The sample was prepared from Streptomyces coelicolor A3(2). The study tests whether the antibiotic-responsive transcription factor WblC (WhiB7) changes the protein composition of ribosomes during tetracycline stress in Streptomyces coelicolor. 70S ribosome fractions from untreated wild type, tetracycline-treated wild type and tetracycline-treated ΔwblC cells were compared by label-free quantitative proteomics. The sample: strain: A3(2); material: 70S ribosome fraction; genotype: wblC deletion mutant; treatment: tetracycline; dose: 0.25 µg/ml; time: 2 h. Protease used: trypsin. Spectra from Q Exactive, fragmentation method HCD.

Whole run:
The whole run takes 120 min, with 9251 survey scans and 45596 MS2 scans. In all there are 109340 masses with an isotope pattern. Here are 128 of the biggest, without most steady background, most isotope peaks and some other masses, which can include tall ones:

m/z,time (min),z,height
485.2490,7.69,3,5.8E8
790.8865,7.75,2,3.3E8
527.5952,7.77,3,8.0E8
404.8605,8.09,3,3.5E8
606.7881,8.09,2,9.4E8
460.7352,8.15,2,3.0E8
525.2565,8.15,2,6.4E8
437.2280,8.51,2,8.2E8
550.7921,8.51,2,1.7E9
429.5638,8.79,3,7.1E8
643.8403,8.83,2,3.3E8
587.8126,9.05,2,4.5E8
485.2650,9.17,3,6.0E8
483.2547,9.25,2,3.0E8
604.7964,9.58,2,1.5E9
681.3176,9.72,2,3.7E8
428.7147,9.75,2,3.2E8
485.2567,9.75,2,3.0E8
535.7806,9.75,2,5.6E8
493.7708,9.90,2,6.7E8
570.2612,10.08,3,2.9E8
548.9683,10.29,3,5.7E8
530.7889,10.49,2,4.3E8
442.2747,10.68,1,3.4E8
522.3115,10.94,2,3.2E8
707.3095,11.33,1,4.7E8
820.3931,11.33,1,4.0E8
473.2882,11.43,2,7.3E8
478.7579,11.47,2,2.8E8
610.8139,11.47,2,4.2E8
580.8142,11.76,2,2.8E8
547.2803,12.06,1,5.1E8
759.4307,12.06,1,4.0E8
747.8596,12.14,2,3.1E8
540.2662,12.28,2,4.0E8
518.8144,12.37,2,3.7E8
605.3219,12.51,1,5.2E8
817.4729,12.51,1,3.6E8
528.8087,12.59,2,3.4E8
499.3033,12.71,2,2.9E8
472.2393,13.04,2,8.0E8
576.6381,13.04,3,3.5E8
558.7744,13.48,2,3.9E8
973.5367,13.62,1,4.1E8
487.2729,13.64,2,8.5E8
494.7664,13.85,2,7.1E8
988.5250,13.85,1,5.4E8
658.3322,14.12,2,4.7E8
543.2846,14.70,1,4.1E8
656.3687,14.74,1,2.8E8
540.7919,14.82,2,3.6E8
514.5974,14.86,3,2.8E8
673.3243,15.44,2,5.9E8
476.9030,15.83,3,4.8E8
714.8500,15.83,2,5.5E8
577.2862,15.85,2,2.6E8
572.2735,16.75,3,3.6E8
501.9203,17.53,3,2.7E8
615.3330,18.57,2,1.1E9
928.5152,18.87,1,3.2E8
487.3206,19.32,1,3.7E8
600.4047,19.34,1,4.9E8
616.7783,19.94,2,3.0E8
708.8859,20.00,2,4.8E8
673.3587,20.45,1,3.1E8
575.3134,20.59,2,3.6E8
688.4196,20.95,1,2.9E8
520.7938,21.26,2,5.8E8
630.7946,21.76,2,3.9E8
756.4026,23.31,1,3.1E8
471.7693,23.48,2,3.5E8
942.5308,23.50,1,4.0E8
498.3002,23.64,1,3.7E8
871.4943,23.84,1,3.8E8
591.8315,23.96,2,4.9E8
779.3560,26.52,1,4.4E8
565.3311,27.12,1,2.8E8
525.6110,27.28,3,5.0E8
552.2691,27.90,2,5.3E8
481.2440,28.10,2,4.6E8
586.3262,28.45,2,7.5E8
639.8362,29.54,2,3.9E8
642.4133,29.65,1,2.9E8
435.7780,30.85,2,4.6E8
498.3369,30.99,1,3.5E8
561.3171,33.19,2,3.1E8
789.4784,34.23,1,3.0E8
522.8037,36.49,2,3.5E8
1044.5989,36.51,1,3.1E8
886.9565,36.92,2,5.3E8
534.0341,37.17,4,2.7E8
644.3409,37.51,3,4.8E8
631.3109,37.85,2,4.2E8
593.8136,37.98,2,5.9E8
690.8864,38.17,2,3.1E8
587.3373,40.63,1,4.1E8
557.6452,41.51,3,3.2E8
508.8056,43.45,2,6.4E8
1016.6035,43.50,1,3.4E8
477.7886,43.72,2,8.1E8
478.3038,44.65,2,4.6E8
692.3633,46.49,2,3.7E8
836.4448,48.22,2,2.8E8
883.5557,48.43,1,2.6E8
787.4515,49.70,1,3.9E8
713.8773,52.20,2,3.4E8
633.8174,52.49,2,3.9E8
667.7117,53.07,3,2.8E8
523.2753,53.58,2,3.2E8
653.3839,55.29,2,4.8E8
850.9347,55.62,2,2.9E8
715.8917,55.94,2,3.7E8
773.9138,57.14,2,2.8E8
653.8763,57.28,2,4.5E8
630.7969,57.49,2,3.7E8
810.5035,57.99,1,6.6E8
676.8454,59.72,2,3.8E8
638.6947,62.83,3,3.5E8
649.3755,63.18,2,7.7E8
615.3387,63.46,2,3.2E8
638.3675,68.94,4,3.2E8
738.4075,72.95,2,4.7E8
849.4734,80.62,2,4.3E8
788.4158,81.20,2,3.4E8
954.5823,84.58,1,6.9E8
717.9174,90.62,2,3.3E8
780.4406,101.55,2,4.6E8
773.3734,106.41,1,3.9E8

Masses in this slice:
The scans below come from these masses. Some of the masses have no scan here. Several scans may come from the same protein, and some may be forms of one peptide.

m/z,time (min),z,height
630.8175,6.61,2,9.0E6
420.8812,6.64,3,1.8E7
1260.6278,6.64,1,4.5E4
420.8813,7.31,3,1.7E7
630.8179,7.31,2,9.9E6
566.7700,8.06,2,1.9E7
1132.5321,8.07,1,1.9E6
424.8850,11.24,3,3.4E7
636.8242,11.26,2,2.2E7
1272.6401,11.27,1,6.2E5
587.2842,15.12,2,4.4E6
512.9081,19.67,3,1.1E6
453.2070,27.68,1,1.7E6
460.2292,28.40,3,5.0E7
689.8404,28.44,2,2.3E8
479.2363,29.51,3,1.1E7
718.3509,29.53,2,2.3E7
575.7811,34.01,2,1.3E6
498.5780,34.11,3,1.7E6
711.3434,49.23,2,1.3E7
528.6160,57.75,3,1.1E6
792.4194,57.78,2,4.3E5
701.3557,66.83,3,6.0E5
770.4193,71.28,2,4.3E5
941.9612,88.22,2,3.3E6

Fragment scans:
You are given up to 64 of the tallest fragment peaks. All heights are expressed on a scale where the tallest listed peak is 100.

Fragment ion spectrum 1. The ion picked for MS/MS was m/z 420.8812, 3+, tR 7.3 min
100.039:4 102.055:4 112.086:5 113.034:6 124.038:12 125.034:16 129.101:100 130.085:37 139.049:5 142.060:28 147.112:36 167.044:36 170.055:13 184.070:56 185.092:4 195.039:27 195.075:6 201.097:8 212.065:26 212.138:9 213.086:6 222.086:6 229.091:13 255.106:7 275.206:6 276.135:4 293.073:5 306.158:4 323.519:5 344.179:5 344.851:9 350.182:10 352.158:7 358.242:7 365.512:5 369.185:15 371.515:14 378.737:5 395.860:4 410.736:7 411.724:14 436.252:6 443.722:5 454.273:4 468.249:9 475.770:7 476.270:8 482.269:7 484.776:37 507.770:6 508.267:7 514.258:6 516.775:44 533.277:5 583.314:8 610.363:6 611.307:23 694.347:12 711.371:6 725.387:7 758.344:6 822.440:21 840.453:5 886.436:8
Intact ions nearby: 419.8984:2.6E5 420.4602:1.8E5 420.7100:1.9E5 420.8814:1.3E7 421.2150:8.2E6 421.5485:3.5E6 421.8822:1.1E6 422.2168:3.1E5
Assignments: 147.11 y1, 275.21 y2, 410.74 y6^2, 468.25 y7^2, 516.78 y8^2, 344.85 y8^3, 229.09 b2, 129.10 y1-H2O, 130.09 y1-NH3, 358.24 y3-CH4SO, 378.74 y6-CH4SO^2, 436.25 y7-CH4SO^2, 484.78 y8-CH4SO^2, 507.77 y8-H2O^2, 212.07 b2-NH3, 201.10 a2, 369.19 internal-PDR, 482.27 internal-PDRL, 514.26 internal-DRLE, 611.31 internal-PDRLE, 758.34 internal-PDRLEM[+15.9949], 102.06 imm. E, 112.09 imm. R-NH3, 508.27 y8-H2O^2+i
Candidates, best first:
  NNPDRLEM[+15.9949]KK - 0.99
Source protein: Large ribosomal subunit protein bL33B (rpmG2, P66233)

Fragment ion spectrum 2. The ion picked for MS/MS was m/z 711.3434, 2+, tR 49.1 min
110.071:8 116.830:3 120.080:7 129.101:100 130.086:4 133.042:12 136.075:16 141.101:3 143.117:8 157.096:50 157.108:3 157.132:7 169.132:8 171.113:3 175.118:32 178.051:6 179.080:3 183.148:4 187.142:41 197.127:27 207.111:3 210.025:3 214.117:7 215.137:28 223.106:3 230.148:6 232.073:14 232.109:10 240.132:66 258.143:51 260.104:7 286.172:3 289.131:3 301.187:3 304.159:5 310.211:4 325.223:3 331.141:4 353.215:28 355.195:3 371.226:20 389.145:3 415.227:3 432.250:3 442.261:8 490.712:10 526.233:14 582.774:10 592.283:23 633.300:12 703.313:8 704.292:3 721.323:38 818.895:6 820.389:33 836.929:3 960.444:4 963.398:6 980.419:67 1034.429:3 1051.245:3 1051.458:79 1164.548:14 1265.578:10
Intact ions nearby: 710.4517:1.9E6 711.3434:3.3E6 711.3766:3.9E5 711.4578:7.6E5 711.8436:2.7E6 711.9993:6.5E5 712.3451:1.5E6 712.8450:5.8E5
Assignments: 175.12 y1, 304.16 y2, 432.25 y3, 592.28 y4, 721.32 y5, 820.39 y6, 980.42 y7, 490.71 y7^2, 1051.46 y8, 526.23 y8^2, 1164.55 y9, 582.77 y9^2, 1265.58 y10, 633.30 y10^2, 157.10 b1, 258.14 b2, 371.23 b3, 442.26 b4, 157.11 y1-H2O, 415.23 y3-NH3, 703.31 y5-H2O, 704.29 y5-NH3, 963.40 y7-NH3, 1034.43 y8-NH3, 240.13 b2-H2O, 353.22 b3-H2O, 129.10 a1, 230.15 a2, 187.14 internal-TL-CO, 197.13 internal-TL-H2O, 215.14 internal-TL, 232.07 internal-AC[+57.0215], 232.11 internal-C[+57.0215]V-CO, 260.10 internal-C[+57.0215]V, 286.17 internal-TLA, 289.13 internal-C[+57.0215]K, 331.14 internal-AC[+57.0215]V, 389.15 internal-C[+57.0215]VE, 133.04 imm. C(cam)
Candidates, best first:
  [+43.0058]-ITLAC[+57.0215]VEC[+57.0215]KER - 0.90
Source protein: Large ribosomal subunit protein bL33B (rpmG2, P66233)

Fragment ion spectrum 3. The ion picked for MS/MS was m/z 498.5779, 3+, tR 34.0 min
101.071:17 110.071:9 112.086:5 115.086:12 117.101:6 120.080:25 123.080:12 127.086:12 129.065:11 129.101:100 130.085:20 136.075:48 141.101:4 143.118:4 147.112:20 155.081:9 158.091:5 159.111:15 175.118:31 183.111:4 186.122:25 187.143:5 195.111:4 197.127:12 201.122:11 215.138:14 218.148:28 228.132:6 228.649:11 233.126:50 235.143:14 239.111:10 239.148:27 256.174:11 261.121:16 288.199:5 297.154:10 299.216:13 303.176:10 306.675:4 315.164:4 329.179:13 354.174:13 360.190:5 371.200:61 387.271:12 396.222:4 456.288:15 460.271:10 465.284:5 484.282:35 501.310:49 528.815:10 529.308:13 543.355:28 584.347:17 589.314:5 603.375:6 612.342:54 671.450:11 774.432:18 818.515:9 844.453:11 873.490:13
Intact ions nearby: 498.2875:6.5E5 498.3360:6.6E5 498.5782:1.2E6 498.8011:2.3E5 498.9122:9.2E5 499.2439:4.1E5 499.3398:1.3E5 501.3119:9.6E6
Assignments: none made
Candidates, best first: none found

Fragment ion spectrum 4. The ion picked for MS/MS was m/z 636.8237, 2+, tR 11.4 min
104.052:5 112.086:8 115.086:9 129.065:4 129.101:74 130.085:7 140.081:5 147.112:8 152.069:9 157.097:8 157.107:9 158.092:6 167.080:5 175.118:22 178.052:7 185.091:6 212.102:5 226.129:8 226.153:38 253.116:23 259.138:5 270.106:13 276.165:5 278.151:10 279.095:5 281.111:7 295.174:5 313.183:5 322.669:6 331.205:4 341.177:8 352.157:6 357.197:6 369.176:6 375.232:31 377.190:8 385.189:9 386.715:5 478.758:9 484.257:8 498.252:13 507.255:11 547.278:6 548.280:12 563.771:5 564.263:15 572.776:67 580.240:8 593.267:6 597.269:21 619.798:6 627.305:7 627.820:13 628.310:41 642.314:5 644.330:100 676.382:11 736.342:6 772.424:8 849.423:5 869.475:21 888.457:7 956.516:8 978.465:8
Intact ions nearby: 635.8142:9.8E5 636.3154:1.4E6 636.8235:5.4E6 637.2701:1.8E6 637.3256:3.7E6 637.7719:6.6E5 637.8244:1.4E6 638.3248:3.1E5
Assignments: 147.11 y1, 278.15 y2, 676.38 y5, 888.46 y7, 385.19 b3, 597.27 b5, 377.19 b6^2, 498.25 b8^2, 563.77 b9^2, 129.10 y1-H2O, 130.09 y1-NH3, 580.24 b5-NH3, 736.34 b6-NH3, 849.42 b7-NH3, 978.47 b8-NH3, 357.20 a3, 627.82 precursor-H2O^2, 628.31 precursor-NH3^2, 104.05 imm. M, 112.09 imm. R-NH3
Candidates, best first:
  RNNPDRLEMK - 0.99
Source protein: Large ribosomal subunit protein bL33B (rpmG2, P66233)

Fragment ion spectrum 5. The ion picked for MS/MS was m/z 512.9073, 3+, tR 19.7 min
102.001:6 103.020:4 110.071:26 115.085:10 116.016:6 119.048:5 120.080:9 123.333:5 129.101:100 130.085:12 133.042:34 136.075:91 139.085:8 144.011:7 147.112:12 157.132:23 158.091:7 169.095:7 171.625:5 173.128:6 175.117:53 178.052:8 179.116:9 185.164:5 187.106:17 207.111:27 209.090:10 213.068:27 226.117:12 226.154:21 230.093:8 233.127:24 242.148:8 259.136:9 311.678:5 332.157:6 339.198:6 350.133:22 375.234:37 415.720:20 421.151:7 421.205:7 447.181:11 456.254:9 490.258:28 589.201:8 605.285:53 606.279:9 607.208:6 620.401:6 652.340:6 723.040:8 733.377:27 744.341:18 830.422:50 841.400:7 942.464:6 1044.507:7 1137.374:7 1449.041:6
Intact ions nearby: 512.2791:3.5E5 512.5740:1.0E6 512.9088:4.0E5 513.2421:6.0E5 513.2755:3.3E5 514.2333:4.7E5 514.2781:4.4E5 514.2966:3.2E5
Assignments: 175.12 y1, 375.23 y3, 490.26 y4, 605.29 y5, 733.38 y6, 830.42 y7, 415.72 y7^2, 421.15 b3, 607.21 b5, 158.09 y1-NH3, 259.14 y2-NH3, 179.12 y3-H2O^2, 456.25 y8-H2O^2, 589.20 b5-H2O, 133.04 a1, 230.09 a2, 226.15 internal-PK, 332.16 internal-PYA, 350.13 internal-YAD, 447.18 internal-PYAD, 136.08 imm. Y
Candidates, best first:
  C[+57.0215]PYADVPKDDVTR selected as M+1 - 0.99
Source protein: Oligopeptide ABC transporter ATP-binding protein (SCO5479, O86574)

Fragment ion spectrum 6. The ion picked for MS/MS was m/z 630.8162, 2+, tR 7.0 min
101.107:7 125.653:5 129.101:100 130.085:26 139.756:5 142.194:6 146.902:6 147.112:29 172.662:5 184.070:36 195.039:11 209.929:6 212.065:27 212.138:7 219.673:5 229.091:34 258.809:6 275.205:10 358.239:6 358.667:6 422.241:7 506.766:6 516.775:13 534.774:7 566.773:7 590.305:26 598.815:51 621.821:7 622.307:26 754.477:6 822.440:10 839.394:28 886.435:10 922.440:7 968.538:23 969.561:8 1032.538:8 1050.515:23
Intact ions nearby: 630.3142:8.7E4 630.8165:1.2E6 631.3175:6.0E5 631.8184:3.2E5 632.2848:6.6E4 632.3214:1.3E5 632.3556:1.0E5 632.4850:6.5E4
Same neutral mass as scan 1, in a different charge state and at about the same time. The peaks in common include scan 1's b2, y1, y2 and y8^2.
Assignments: 147.11 y1, 275.21 y2, 422.24 y3, 1032.54 y8, 516.78 y8^2, 229.09 b2, 839.39 b7, 129.10 y1-H2O, 130.09 y1-NH3, 968.54 y8-CH4SO, 212.07 b2-NH3, 598.82 precursor-CH4SO^2, 622.31 precursor-NH3^2, 101.11 imm. K
Candidates, best first:
  NNPDRLEM[+15.9949]KK - 0.90
Source protein: Large ribosomal subunit protein bL33B (rpmG2, P66233)

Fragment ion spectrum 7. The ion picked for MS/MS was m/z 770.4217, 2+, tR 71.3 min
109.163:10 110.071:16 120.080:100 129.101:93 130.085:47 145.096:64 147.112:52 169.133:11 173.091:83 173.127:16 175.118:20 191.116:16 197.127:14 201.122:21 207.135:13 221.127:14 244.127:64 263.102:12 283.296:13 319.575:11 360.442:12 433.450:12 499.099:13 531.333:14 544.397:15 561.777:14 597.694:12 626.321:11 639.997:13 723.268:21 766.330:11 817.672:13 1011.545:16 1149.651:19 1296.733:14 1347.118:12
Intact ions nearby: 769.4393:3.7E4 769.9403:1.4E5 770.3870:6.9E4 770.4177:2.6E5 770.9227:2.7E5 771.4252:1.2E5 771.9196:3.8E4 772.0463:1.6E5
Assignments: 147.11 y1, 1149.65 y10, 1296.73 y11, 173.09 b2, 244.13 b3, 129.10 y1-H2O, 130.09 y1-NH3, 201.12 y2-NH3, 145.10 a2, 263.10 internal-FD, 120.08 imm. F
Candidates, best first:
  TAAFFDLDKTVIAK - 0.65
Source protein: Morphological differentiation-associated protein (SCO3558, Q9X923), if the peptide is right

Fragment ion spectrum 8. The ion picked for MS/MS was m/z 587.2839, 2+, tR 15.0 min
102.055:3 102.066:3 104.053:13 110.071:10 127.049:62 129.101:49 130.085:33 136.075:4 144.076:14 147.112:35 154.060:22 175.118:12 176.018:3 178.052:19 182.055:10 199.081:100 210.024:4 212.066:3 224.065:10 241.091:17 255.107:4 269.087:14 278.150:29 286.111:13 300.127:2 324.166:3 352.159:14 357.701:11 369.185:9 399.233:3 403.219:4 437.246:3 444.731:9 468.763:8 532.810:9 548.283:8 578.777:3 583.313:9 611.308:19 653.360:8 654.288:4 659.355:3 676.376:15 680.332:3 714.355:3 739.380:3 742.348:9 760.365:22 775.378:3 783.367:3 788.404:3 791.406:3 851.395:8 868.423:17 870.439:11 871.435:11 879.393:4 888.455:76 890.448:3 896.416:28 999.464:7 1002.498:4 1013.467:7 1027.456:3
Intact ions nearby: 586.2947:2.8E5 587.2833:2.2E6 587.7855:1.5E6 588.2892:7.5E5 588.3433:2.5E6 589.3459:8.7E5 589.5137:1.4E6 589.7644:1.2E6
Relative to scan 4, the neutral mass is about 99.08 Da lighter. The peaks in common include that scan's y1, y2, y5 and y7. Moved by the same mass: scan 4's b3 to 286.11 (b2 here).
Assignments: 147.11 y1, 278.15 y2, 676.38 y5, 791.41 y6, 888.46 y7, 444.73 y7^2, 1002.50 y8, 286.11 b2, 654.29 b5, 896.42 b7, 1027.46 b8, 129.10 y1-H2O, 130.09 y1-NH3, 659.36 y5-NH3, 870.44 y7-H2O, 871.44 y7-NH3, 269.09 b2-NH3, 879.39 b7-NH3, 144.08 a1, 868.42 a7, 999.46 a8, 369.19 internal-PDR, 399.23 internal-RLE, 611.31 internal-PDRLE, 742.35 internal-PDRLEM, 102.06 imm. E, 104.05 imm. M
Candidates, best first:
  [+57.0215]-NNPDRLEMK - 0.85
Source protein: Large ribosomal subunit protein bL33B (rpmG2, P66233)

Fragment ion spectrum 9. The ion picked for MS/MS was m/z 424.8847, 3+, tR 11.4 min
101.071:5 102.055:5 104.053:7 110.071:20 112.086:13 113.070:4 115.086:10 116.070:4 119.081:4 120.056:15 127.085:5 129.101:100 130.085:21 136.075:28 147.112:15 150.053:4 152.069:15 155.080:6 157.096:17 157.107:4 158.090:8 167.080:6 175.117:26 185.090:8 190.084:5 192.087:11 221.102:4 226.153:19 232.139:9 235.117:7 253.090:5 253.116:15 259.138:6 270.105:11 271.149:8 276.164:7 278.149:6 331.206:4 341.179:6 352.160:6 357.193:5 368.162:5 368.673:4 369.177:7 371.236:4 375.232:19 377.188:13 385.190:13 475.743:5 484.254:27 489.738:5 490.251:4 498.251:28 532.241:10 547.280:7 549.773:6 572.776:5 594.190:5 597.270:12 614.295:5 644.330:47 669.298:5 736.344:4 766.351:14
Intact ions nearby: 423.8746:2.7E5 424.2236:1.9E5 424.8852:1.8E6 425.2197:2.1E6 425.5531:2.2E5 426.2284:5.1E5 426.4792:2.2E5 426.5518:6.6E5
The same neutral mass as scan 4, in a different charge state and at about the same time. Recurring here: that scan's b3, b5, b6^2, b8^2, y1 and y2.
Assignments: 147.11 y1, 278.15 y2, 271.15 b2, 385.19 b3, 597.27 b5, 377.19 b6^2, 498.25 b8^2, 129.10 y1-H2O, 130.09 y1-NH3, 368.16 b3-NH3, 736.34 b6-NH3, 368.67 b6-NH3^2, 489.74 b8-NH3^2, 357.19 a3, 102.06 imm. E, 104.05 imm. M, 112.09 imm. R-NH3
Candidates, best first:
  RNNPDRLEMK - 0.99
Source protein: Large ribosomal subunit protein bL33B (rpmG2, P66233)

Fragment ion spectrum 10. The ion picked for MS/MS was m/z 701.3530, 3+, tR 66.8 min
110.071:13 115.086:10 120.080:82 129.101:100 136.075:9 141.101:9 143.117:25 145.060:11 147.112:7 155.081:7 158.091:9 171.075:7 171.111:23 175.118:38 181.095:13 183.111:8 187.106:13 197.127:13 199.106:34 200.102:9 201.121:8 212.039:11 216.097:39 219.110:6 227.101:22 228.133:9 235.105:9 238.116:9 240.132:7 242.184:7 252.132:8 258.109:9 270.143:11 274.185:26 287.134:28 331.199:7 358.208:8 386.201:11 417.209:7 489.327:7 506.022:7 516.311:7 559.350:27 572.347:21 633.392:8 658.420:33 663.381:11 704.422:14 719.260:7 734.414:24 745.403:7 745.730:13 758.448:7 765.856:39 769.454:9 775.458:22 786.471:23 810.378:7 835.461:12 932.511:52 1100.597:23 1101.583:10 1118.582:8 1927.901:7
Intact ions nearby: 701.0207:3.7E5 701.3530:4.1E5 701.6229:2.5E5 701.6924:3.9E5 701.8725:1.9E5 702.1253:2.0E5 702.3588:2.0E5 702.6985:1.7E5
Assignments: 175.12 y1, 274.19 y2, 516.31 y4, 663.38 y5, 734.41 y6, 835.46 y7, 932.51 y8, 1100.60 y10, 145.06 b2, 216.10 b3, 287.13 b4, 386.20 b5, 158.09 y1-NH3, 358.21 a5, 200.10 internal-GAA, 228.13 internal-AVG, 252.13 internal-APT-H2O, 270.14 internal-APT, 417.21 internal-PTAF, 120.08 imm. F
Candidates, best first:
  SGAAVGEPTGSSPAPTAFLEVR selected as M+1 - 0.99
Source protein: Oligopeptide ABC transporter ATP-binding protein (SCO5479, O86574)

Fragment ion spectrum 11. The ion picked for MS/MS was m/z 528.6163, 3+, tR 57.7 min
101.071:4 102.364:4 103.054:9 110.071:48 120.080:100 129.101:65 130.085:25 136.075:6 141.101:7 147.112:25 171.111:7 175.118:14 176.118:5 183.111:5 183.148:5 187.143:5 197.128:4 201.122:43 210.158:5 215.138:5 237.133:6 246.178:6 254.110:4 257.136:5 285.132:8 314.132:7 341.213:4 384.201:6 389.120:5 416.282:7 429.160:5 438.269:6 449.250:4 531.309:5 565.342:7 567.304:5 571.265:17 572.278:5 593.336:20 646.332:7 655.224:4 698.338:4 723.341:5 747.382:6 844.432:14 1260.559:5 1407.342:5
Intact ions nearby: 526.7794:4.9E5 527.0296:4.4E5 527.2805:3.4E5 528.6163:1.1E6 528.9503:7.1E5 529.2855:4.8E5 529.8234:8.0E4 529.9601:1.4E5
Assignments: 147.11 y1, 246.18 y2, 416.28 y4, 531.31 y5, 646.33 y6, 747.38 y7, 844.43 y8, 593.34 b5, 129.10 y1-H2O, 130.09 y1-NH3, 438.27 b4-H2O, 201.12 a2, 565.34 a5, 171.11 internal-GL, 237.13 internal-VH, 257.14 internal-HF-CO, 285.13 internal-HF, 314.13 internal-PTD, 384.20 internal-VHF, 429.16 internal-PTDD, 110.07 imm. H, 120.08 imm. F
Candidates, best first:
  DLKVHFPTDDGLVK - 0.99
Source protein: Oligopeptide ABC transporter ATP-binding protein (SCO5479, O86574)

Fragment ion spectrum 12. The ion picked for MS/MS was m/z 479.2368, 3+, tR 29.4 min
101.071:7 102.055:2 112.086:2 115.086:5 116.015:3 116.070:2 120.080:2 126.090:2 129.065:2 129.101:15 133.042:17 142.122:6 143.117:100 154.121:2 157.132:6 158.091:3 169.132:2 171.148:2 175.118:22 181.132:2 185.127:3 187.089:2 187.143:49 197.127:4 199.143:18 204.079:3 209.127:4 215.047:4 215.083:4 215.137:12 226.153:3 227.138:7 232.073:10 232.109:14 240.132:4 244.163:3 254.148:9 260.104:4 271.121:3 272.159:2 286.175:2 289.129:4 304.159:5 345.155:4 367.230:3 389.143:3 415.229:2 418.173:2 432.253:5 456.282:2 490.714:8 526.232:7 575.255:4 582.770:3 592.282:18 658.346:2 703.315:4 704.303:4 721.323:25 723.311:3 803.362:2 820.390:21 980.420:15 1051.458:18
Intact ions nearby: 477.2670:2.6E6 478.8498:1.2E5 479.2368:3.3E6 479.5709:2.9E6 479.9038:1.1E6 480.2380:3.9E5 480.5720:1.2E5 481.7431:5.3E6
Against scan 2, this peptide measures about 14.02 Da heavier. Shared peaks include that scan's y4, y5, y6, y7, y7^2, y8, y8^2 and y9^2. Shifted by that mass: scan 2's b2 to 272.16, b4 to 456.28.
Assignments: 175.12 y1, 304.16 y2, 432.25 y3, 592.28 y4, 721.32 y5, 820.39 y6, 980.42 y7, 490.71 y7^2, 1051.46 y8, 526.23 y8^2, 582.77 y9^2, 272.16 b2, 456.28 b4, 158.09 y1-NH3, 415.23 y3-NH3, 575.26 y4-NH3, 703.32 y5-H2O, 704.30 y5-NH3, 803.36 y6-NH3, 254.15 b2-H2O, 367.23 b3-H2O, 143.12 a1, 244.16 a2, 157.13 internal-LA-CO, 185.13 internal-LA, 187.14 internal-TL-CO, 197.13 internal-TL-H2O, 204.08 internal-AC[+57.0215]-CO, 215.14 internal-TL, 232.07 internal-AC[+57.0215], 232.11 internal-C[+57.0215]V-CO, 260.10 internal-C[+57.0215]V, 286.18 internal-TLA, 289.13 internal-C[+57.0215]K, 345.16 internal-LAC[+57.0215], 389.14 internal-C[+57.0215]VE, 418.17 internal-EC[+57.0215]K, 102.06 imm. E, 112.09 imm. R-NH3, 133.04 imm. C(cam)
Candidates, best first:
  [+57.0215]-ITLAC[+57.0215]VEC[+57.0215]KER - 0.75
Source protein: Large ribosomal subunit protein bL33B (rpmG2, P66233), if the peptide is right

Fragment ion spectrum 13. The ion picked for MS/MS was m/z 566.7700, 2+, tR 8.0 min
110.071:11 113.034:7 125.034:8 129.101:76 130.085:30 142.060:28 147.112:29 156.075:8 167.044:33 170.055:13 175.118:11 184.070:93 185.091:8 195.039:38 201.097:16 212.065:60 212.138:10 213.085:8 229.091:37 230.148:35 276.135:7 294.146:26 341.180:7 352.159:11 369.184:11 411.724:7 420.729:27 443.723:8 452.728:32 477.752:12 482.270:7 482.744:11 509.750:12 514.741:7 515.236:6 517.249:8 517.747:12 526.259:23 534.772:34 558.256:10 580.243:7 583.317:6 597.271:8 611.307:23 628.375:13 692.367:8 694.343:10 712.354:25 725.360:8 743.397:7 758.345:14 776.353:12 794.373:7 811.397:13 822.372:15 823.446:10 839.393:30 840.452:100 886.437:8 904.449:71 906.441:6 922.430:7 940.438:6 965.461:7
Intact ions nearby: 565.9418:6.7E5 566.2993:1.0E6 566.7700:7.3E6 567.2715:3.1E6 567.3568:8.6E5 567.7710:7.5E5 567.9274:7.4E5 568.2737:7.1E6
Against scan 6, the neutral mass is about 128.09 Da lighter. Recurring here: scan 6's b2, b7 and y1. Moved by the same mass, divided by the ion's charge: that scan's y3 to 294.15 (y2 here), y8 to 904.45 (y7 here), y8^2 to 452.73 (y7^2 here).
Assignments: 147.11 y1, 294.15 y2, 692.37 y5, 904.45 y7, 452.73 y7^2, 509.75 y8^2, 229.09 b2, 597.27 b5, 839.39 b7, 129.10 y1-H2O, 130.09 y1-NH3, 230.15 y2-CH4SO, 276.14 y2-H2O, 628.38 y5-CH4SO, 743.40 y6-CH4SO, 840.45 y7-CH4SO, 886.44 y7-H2O, 420.73 y7-CH4SO^2, 443.72 y7-H2O^2, 477.75 y8-CH4SO^2, 212.07 b2-NH3, 580.24 b5-NH3, 822.37 b7-NH3, 922.43 b8-CH4SO, 201.10 a2, 811.40 a7, 534.77 precursor-CH4SO^2, 558.26 precursor-NH3^2, 369.18 internal-PDR, 482.27 internal-PDRL, 611.31 internal-PDRLE, 758.35 internal-PDRLEM[+15.9949]
Candidates, best first:
  NNPDRLEM[+15.9949]K - 0.99
Source protein: Large ribosomal subunit protein bL33B (rpmG2, P66233)

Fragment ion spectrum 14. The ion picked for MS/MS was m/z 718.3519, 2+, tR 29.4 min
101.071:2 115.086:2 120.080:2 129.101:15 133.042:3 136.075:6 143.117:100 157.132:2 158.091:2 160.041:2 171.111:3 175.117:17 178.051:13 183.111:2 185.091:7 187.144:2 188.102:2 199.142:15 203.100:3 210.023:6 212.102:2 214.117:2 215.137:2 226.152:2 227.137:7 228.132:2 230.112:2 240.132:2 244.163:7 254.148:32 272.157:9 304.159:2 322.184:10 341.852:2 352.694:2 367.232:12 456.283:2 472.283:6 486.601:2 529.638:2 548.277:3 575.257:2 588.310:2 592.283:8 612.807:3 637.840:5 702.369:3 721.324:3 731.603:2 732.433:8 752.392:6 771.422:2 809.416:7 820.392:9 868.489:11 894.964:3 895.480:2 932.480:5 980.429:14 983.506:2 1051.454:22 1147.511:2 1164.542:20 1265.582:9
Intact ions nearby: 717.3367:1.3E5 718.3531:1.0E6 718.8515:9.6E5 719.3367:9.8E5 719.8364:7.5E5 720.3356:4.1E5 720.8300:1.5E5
Relative to scan 2, this peptide measures about 14.02 Da heavier. Shared peaks include scan 2's y2, y4, y5, y6, y7, y8, y9 and y10. Shifted by that mass: that scan's b1 to 171.11, b2 to 272.16, b4 to 456.28.
Assignments: 175.12 y1, 304.16 y2, 592.28 y4, 721.32 y5, 820.39 y6, 980.43 y7, 1051.45 y8, 1164.54 y9, 1265.58 y10, 171.11 b1, 272.16 b2, 456.28 b4, 158.09 y1-NH3, 575.26 y4-NH3, 1147.51 y9-NH3, 254.15 b2-H2O, 367.23 b3-H2O, 143.12 a1, 244.16 a2, 187.14 internal-TL-CO, 215.14 internal-TL, 133.04 imm. C(cam)
Candidates, best first:
  [+57.0215]-ITLAC[+57.0215]VEC[+57.0215]KER - 0.85
Source protein: Large ribosomal subunit protein bL33B (rpmG2, P66233)

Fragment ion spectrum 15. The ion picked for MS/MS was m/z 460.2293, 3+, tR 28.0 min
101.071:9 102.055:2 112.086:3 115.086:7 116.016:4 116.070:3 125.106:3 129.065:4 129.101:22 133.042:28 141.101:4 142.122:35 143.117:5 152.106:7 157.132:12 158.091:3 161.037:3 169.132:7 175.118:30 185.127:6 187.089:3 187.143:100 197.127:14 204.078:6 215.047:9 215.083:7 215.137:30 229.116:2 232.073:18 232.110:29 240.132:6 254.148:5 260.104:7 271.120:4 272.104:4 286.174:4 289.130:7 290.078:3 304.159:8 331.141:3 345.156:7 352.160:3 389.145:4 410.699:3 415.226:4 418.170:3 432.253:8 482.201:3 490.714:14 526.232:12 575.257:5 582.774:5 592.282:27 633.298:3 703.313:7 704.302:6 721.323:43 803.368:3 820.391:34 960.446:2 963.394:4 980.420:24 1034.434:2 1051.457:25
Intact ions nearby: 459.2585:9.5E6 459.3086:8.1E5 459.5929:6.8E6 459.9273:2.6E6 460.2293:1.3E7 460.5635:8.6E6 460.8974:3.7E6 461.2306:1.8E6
Compared with scan 14, the neutral mass is about 57.02 Da lighter. The peaks in common include that scan's y1, y2, y4, y5, y6, y7 and y8. Shifted by that mass: that scan's b2 to 215.14.
Assignments: 175.12 y1, 304.16 y2, 432.25 y3, 592.28 y4, 721.32 y5, 820.39 y6, 410.70 y6^2, 980.42 y7, 490.71 y7^2, 1051.46 y8, 526.23 y8^2, 582.77 y9^2, 633.30 y10^2, 215.14 b2, 158.09 y1-NH3, 415.23 y3-NH3, 575.26 y4-NH3, 703.31 y5-H2O, 704.30 y5-NH3, 352.16 y5-H2O^2, 803.37 y6-NH3, 963.39 y7-NH3, 482.20 y7-NH3^2, 1034.43 y8-NH3, 197.13 b2-H2O, 187.14 a2, 157.13 internal-LA-CO, 185.13 internal-LA, 204.08 internal-AC[+57.0215]-CO, 229.12 internal-VE, 232.07 internal-AC[+57.0215], 232.11 internal-C[+57.0215]V-CO, 260.10 internal-C[+57.0215]V, 286.17 internal-TLA, 289.13 internal-C[+57.0215]K, 290.08 internal-EC[+57.0215], 331.14 internal-AC[+57.0215]V, 345.16 internal-LAC[+57.0215], 389.15 internal-C[+57.0215]VE, 418.17 internal-EC[+57.0215]K, 102.06 imm. E, 112.09 imm. R-NH3, 133.04 imm. C(cam)
Candidates, best first:
  ITLAC[+57.0215]VEC[+57.0215]KER - 0.99
Source protein: Large ribosomal subunit protein bL33B (rpmG2, P66233)

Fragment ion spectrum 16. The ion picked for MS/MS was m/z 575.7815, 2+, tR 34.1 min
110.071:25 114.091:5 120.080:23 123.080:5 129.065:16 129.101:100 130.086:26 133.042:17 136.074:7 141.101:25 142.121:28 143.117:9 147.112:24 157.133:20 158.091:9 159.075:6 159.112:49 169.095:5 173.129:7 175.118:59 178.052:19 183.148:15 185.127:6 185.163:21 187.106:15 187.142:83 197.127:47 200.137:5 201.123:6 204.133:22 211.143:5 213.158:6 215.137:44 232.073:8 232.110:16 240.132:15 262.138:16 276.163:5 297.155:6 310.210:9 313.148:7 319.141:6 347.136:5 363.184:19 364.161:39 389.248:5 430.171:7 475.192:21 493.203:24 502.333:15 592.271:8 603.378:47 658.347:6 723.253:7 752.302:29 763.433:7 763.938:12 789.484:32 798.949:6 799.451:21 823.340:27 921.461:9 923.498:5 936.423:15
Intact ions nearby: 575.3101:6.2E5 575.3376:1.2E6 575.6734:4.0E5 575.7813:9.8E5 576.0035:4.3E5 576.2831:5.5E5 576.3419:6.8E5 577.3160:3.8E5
Compared with scan 15, the neutral mass is about 228.12 Da lighter. Recurring here: scan 15's b2. Shifted by that mass: that scan's y3 to 204.13 (y1 here), y4 to 364.16 (y2 here), y5 to 493.20 (y3 here), y6 to 592.27 (y4 here), y7 to 752.30 (y5 here).
Assignments: 204.13 y1, 364.16 y2, 493.20 y3, 592.27 y4, 752.30 y5, 823.34 y6, 936.42 y7, 215.14 b2, 658.35 b6, 187.11 y1-NH3, 347.14 y2-NH3, 475.19 y3-H2O, 197.13 b2-H2O, 310.21 b3-H2O, 187.14 a2, 133.04 imm. C(cam)
Candidates, best first:
  ITLAC[+57.0215]VEC[+57.0215]K[+57.0215] - 0.75
Source protein: Large ribosomal subunit protein bL33B (rpmG2, P66233), if the peptide is right

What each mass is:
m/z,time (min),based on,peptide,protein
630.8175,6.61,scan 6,NNPDRLEM[+15.9949]KK,rpmG2
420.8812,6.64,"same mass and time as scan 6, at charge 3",NNPDRLEM[+15.9949]KK,rpmG2
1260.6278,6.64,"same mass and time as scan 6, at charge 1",NNPDRLEM[+15.9949]KK,rpmG2
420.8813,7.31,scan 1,NNPDRLEM[+15.9949]KK,rpmG2
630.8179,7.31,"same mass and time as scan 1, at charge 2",NNPDRLEM[+15.9949]KK,rpmG2
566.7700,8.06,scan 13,NNPDRLEM[+15.9949]K,rpmG2
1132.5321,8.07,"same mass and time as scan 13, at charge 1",NNPDRLEM[+15.9949]K,rpmG2
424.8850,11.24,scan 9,RNNPDRLEMK,rpmG2
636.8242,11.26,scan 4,RNNPDRLEMK,rpmG2
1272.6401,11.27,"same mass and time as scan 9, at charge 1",RNNPDRLEMK,rpmG2
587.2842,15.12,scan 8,[+57.0215]-NNPDRLEMK,rpmG2
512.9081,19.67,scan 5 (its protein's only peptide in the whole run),C[+57.0215]PYADVPKDDVTR selected as M+1,Oligopeptide ABC transporter ATP-binding protein (O86574) (rests on one peptide)
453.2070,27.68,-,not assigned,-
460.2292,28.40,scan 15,ITLAC[+57.0215]VEC[+57.0215]KER,rpmG2
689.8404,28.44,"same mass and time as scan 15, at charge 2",ITLAC[+57.0215]VEC[+57.0215]KER,rpmG2
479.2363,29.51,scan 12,[+57.0215]-ITLAC[+57.0215]VEC[+57.0215]KER (uncertain),"rpmG2, if the peptide is right"
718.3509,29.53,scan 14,[+57.0215]-ITLAC[+57.0215]VEC[+57.0215]KER,rpmG2
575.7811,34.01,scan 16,ITLAC[+57.0215]VEC[+57.0215]K[+57.0215] (uncertain),"rpmG2, if the peptide is right"
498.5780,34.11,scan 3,not assigned,-
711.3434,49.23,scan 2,[+43.0058]-ITLAC[+57.0215]VEC[+57.0215]KER,rpmG2
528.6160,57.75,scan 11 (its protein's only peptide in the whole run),DLKVHFPTDDGLVK,Oligopeptide ABC transporter ATP-binding protein (O86574) (rests on one peptide)
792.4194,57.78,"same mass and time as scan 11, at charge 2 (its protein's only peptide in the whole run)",DLKVHFPTDDGLVK,Oligopeptide ABC transporter ATP-binding protein (O86574) (rests on one peptide)
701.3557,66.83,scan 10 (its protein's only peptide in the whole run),SGAAVGEPTGSSPAPTAFLEVR selected as M+1,Oligopeptide ABC transporter ATP-binding protein (O86574) (rests on one peptide)
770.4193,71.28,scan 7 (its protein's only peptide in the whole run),TAAFFDLDKTVIAK (uncertain),"Morphological differentiation-associated protein (Q9X923), if the peptide is right (rests on one peptide)"
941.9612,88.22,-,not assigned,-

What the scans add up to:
- Scans 1, 2, 4, 6, 8, 9, 13, 14 and 15: 4 peptides of Large ribosomal subunit protein bL33B (rpmG2, P66233). These scans cover residues 10-20 and 29-39 of its 54 residues. Scans 12 and 16 may belong here too.
- Scans 5, 10 and 11: 3 peptides of Oligopeptide ABC transporter ATP-binding protein (SCO5479, O86574). These scans cover residues 7-42 and 317-329 of its 365 residues.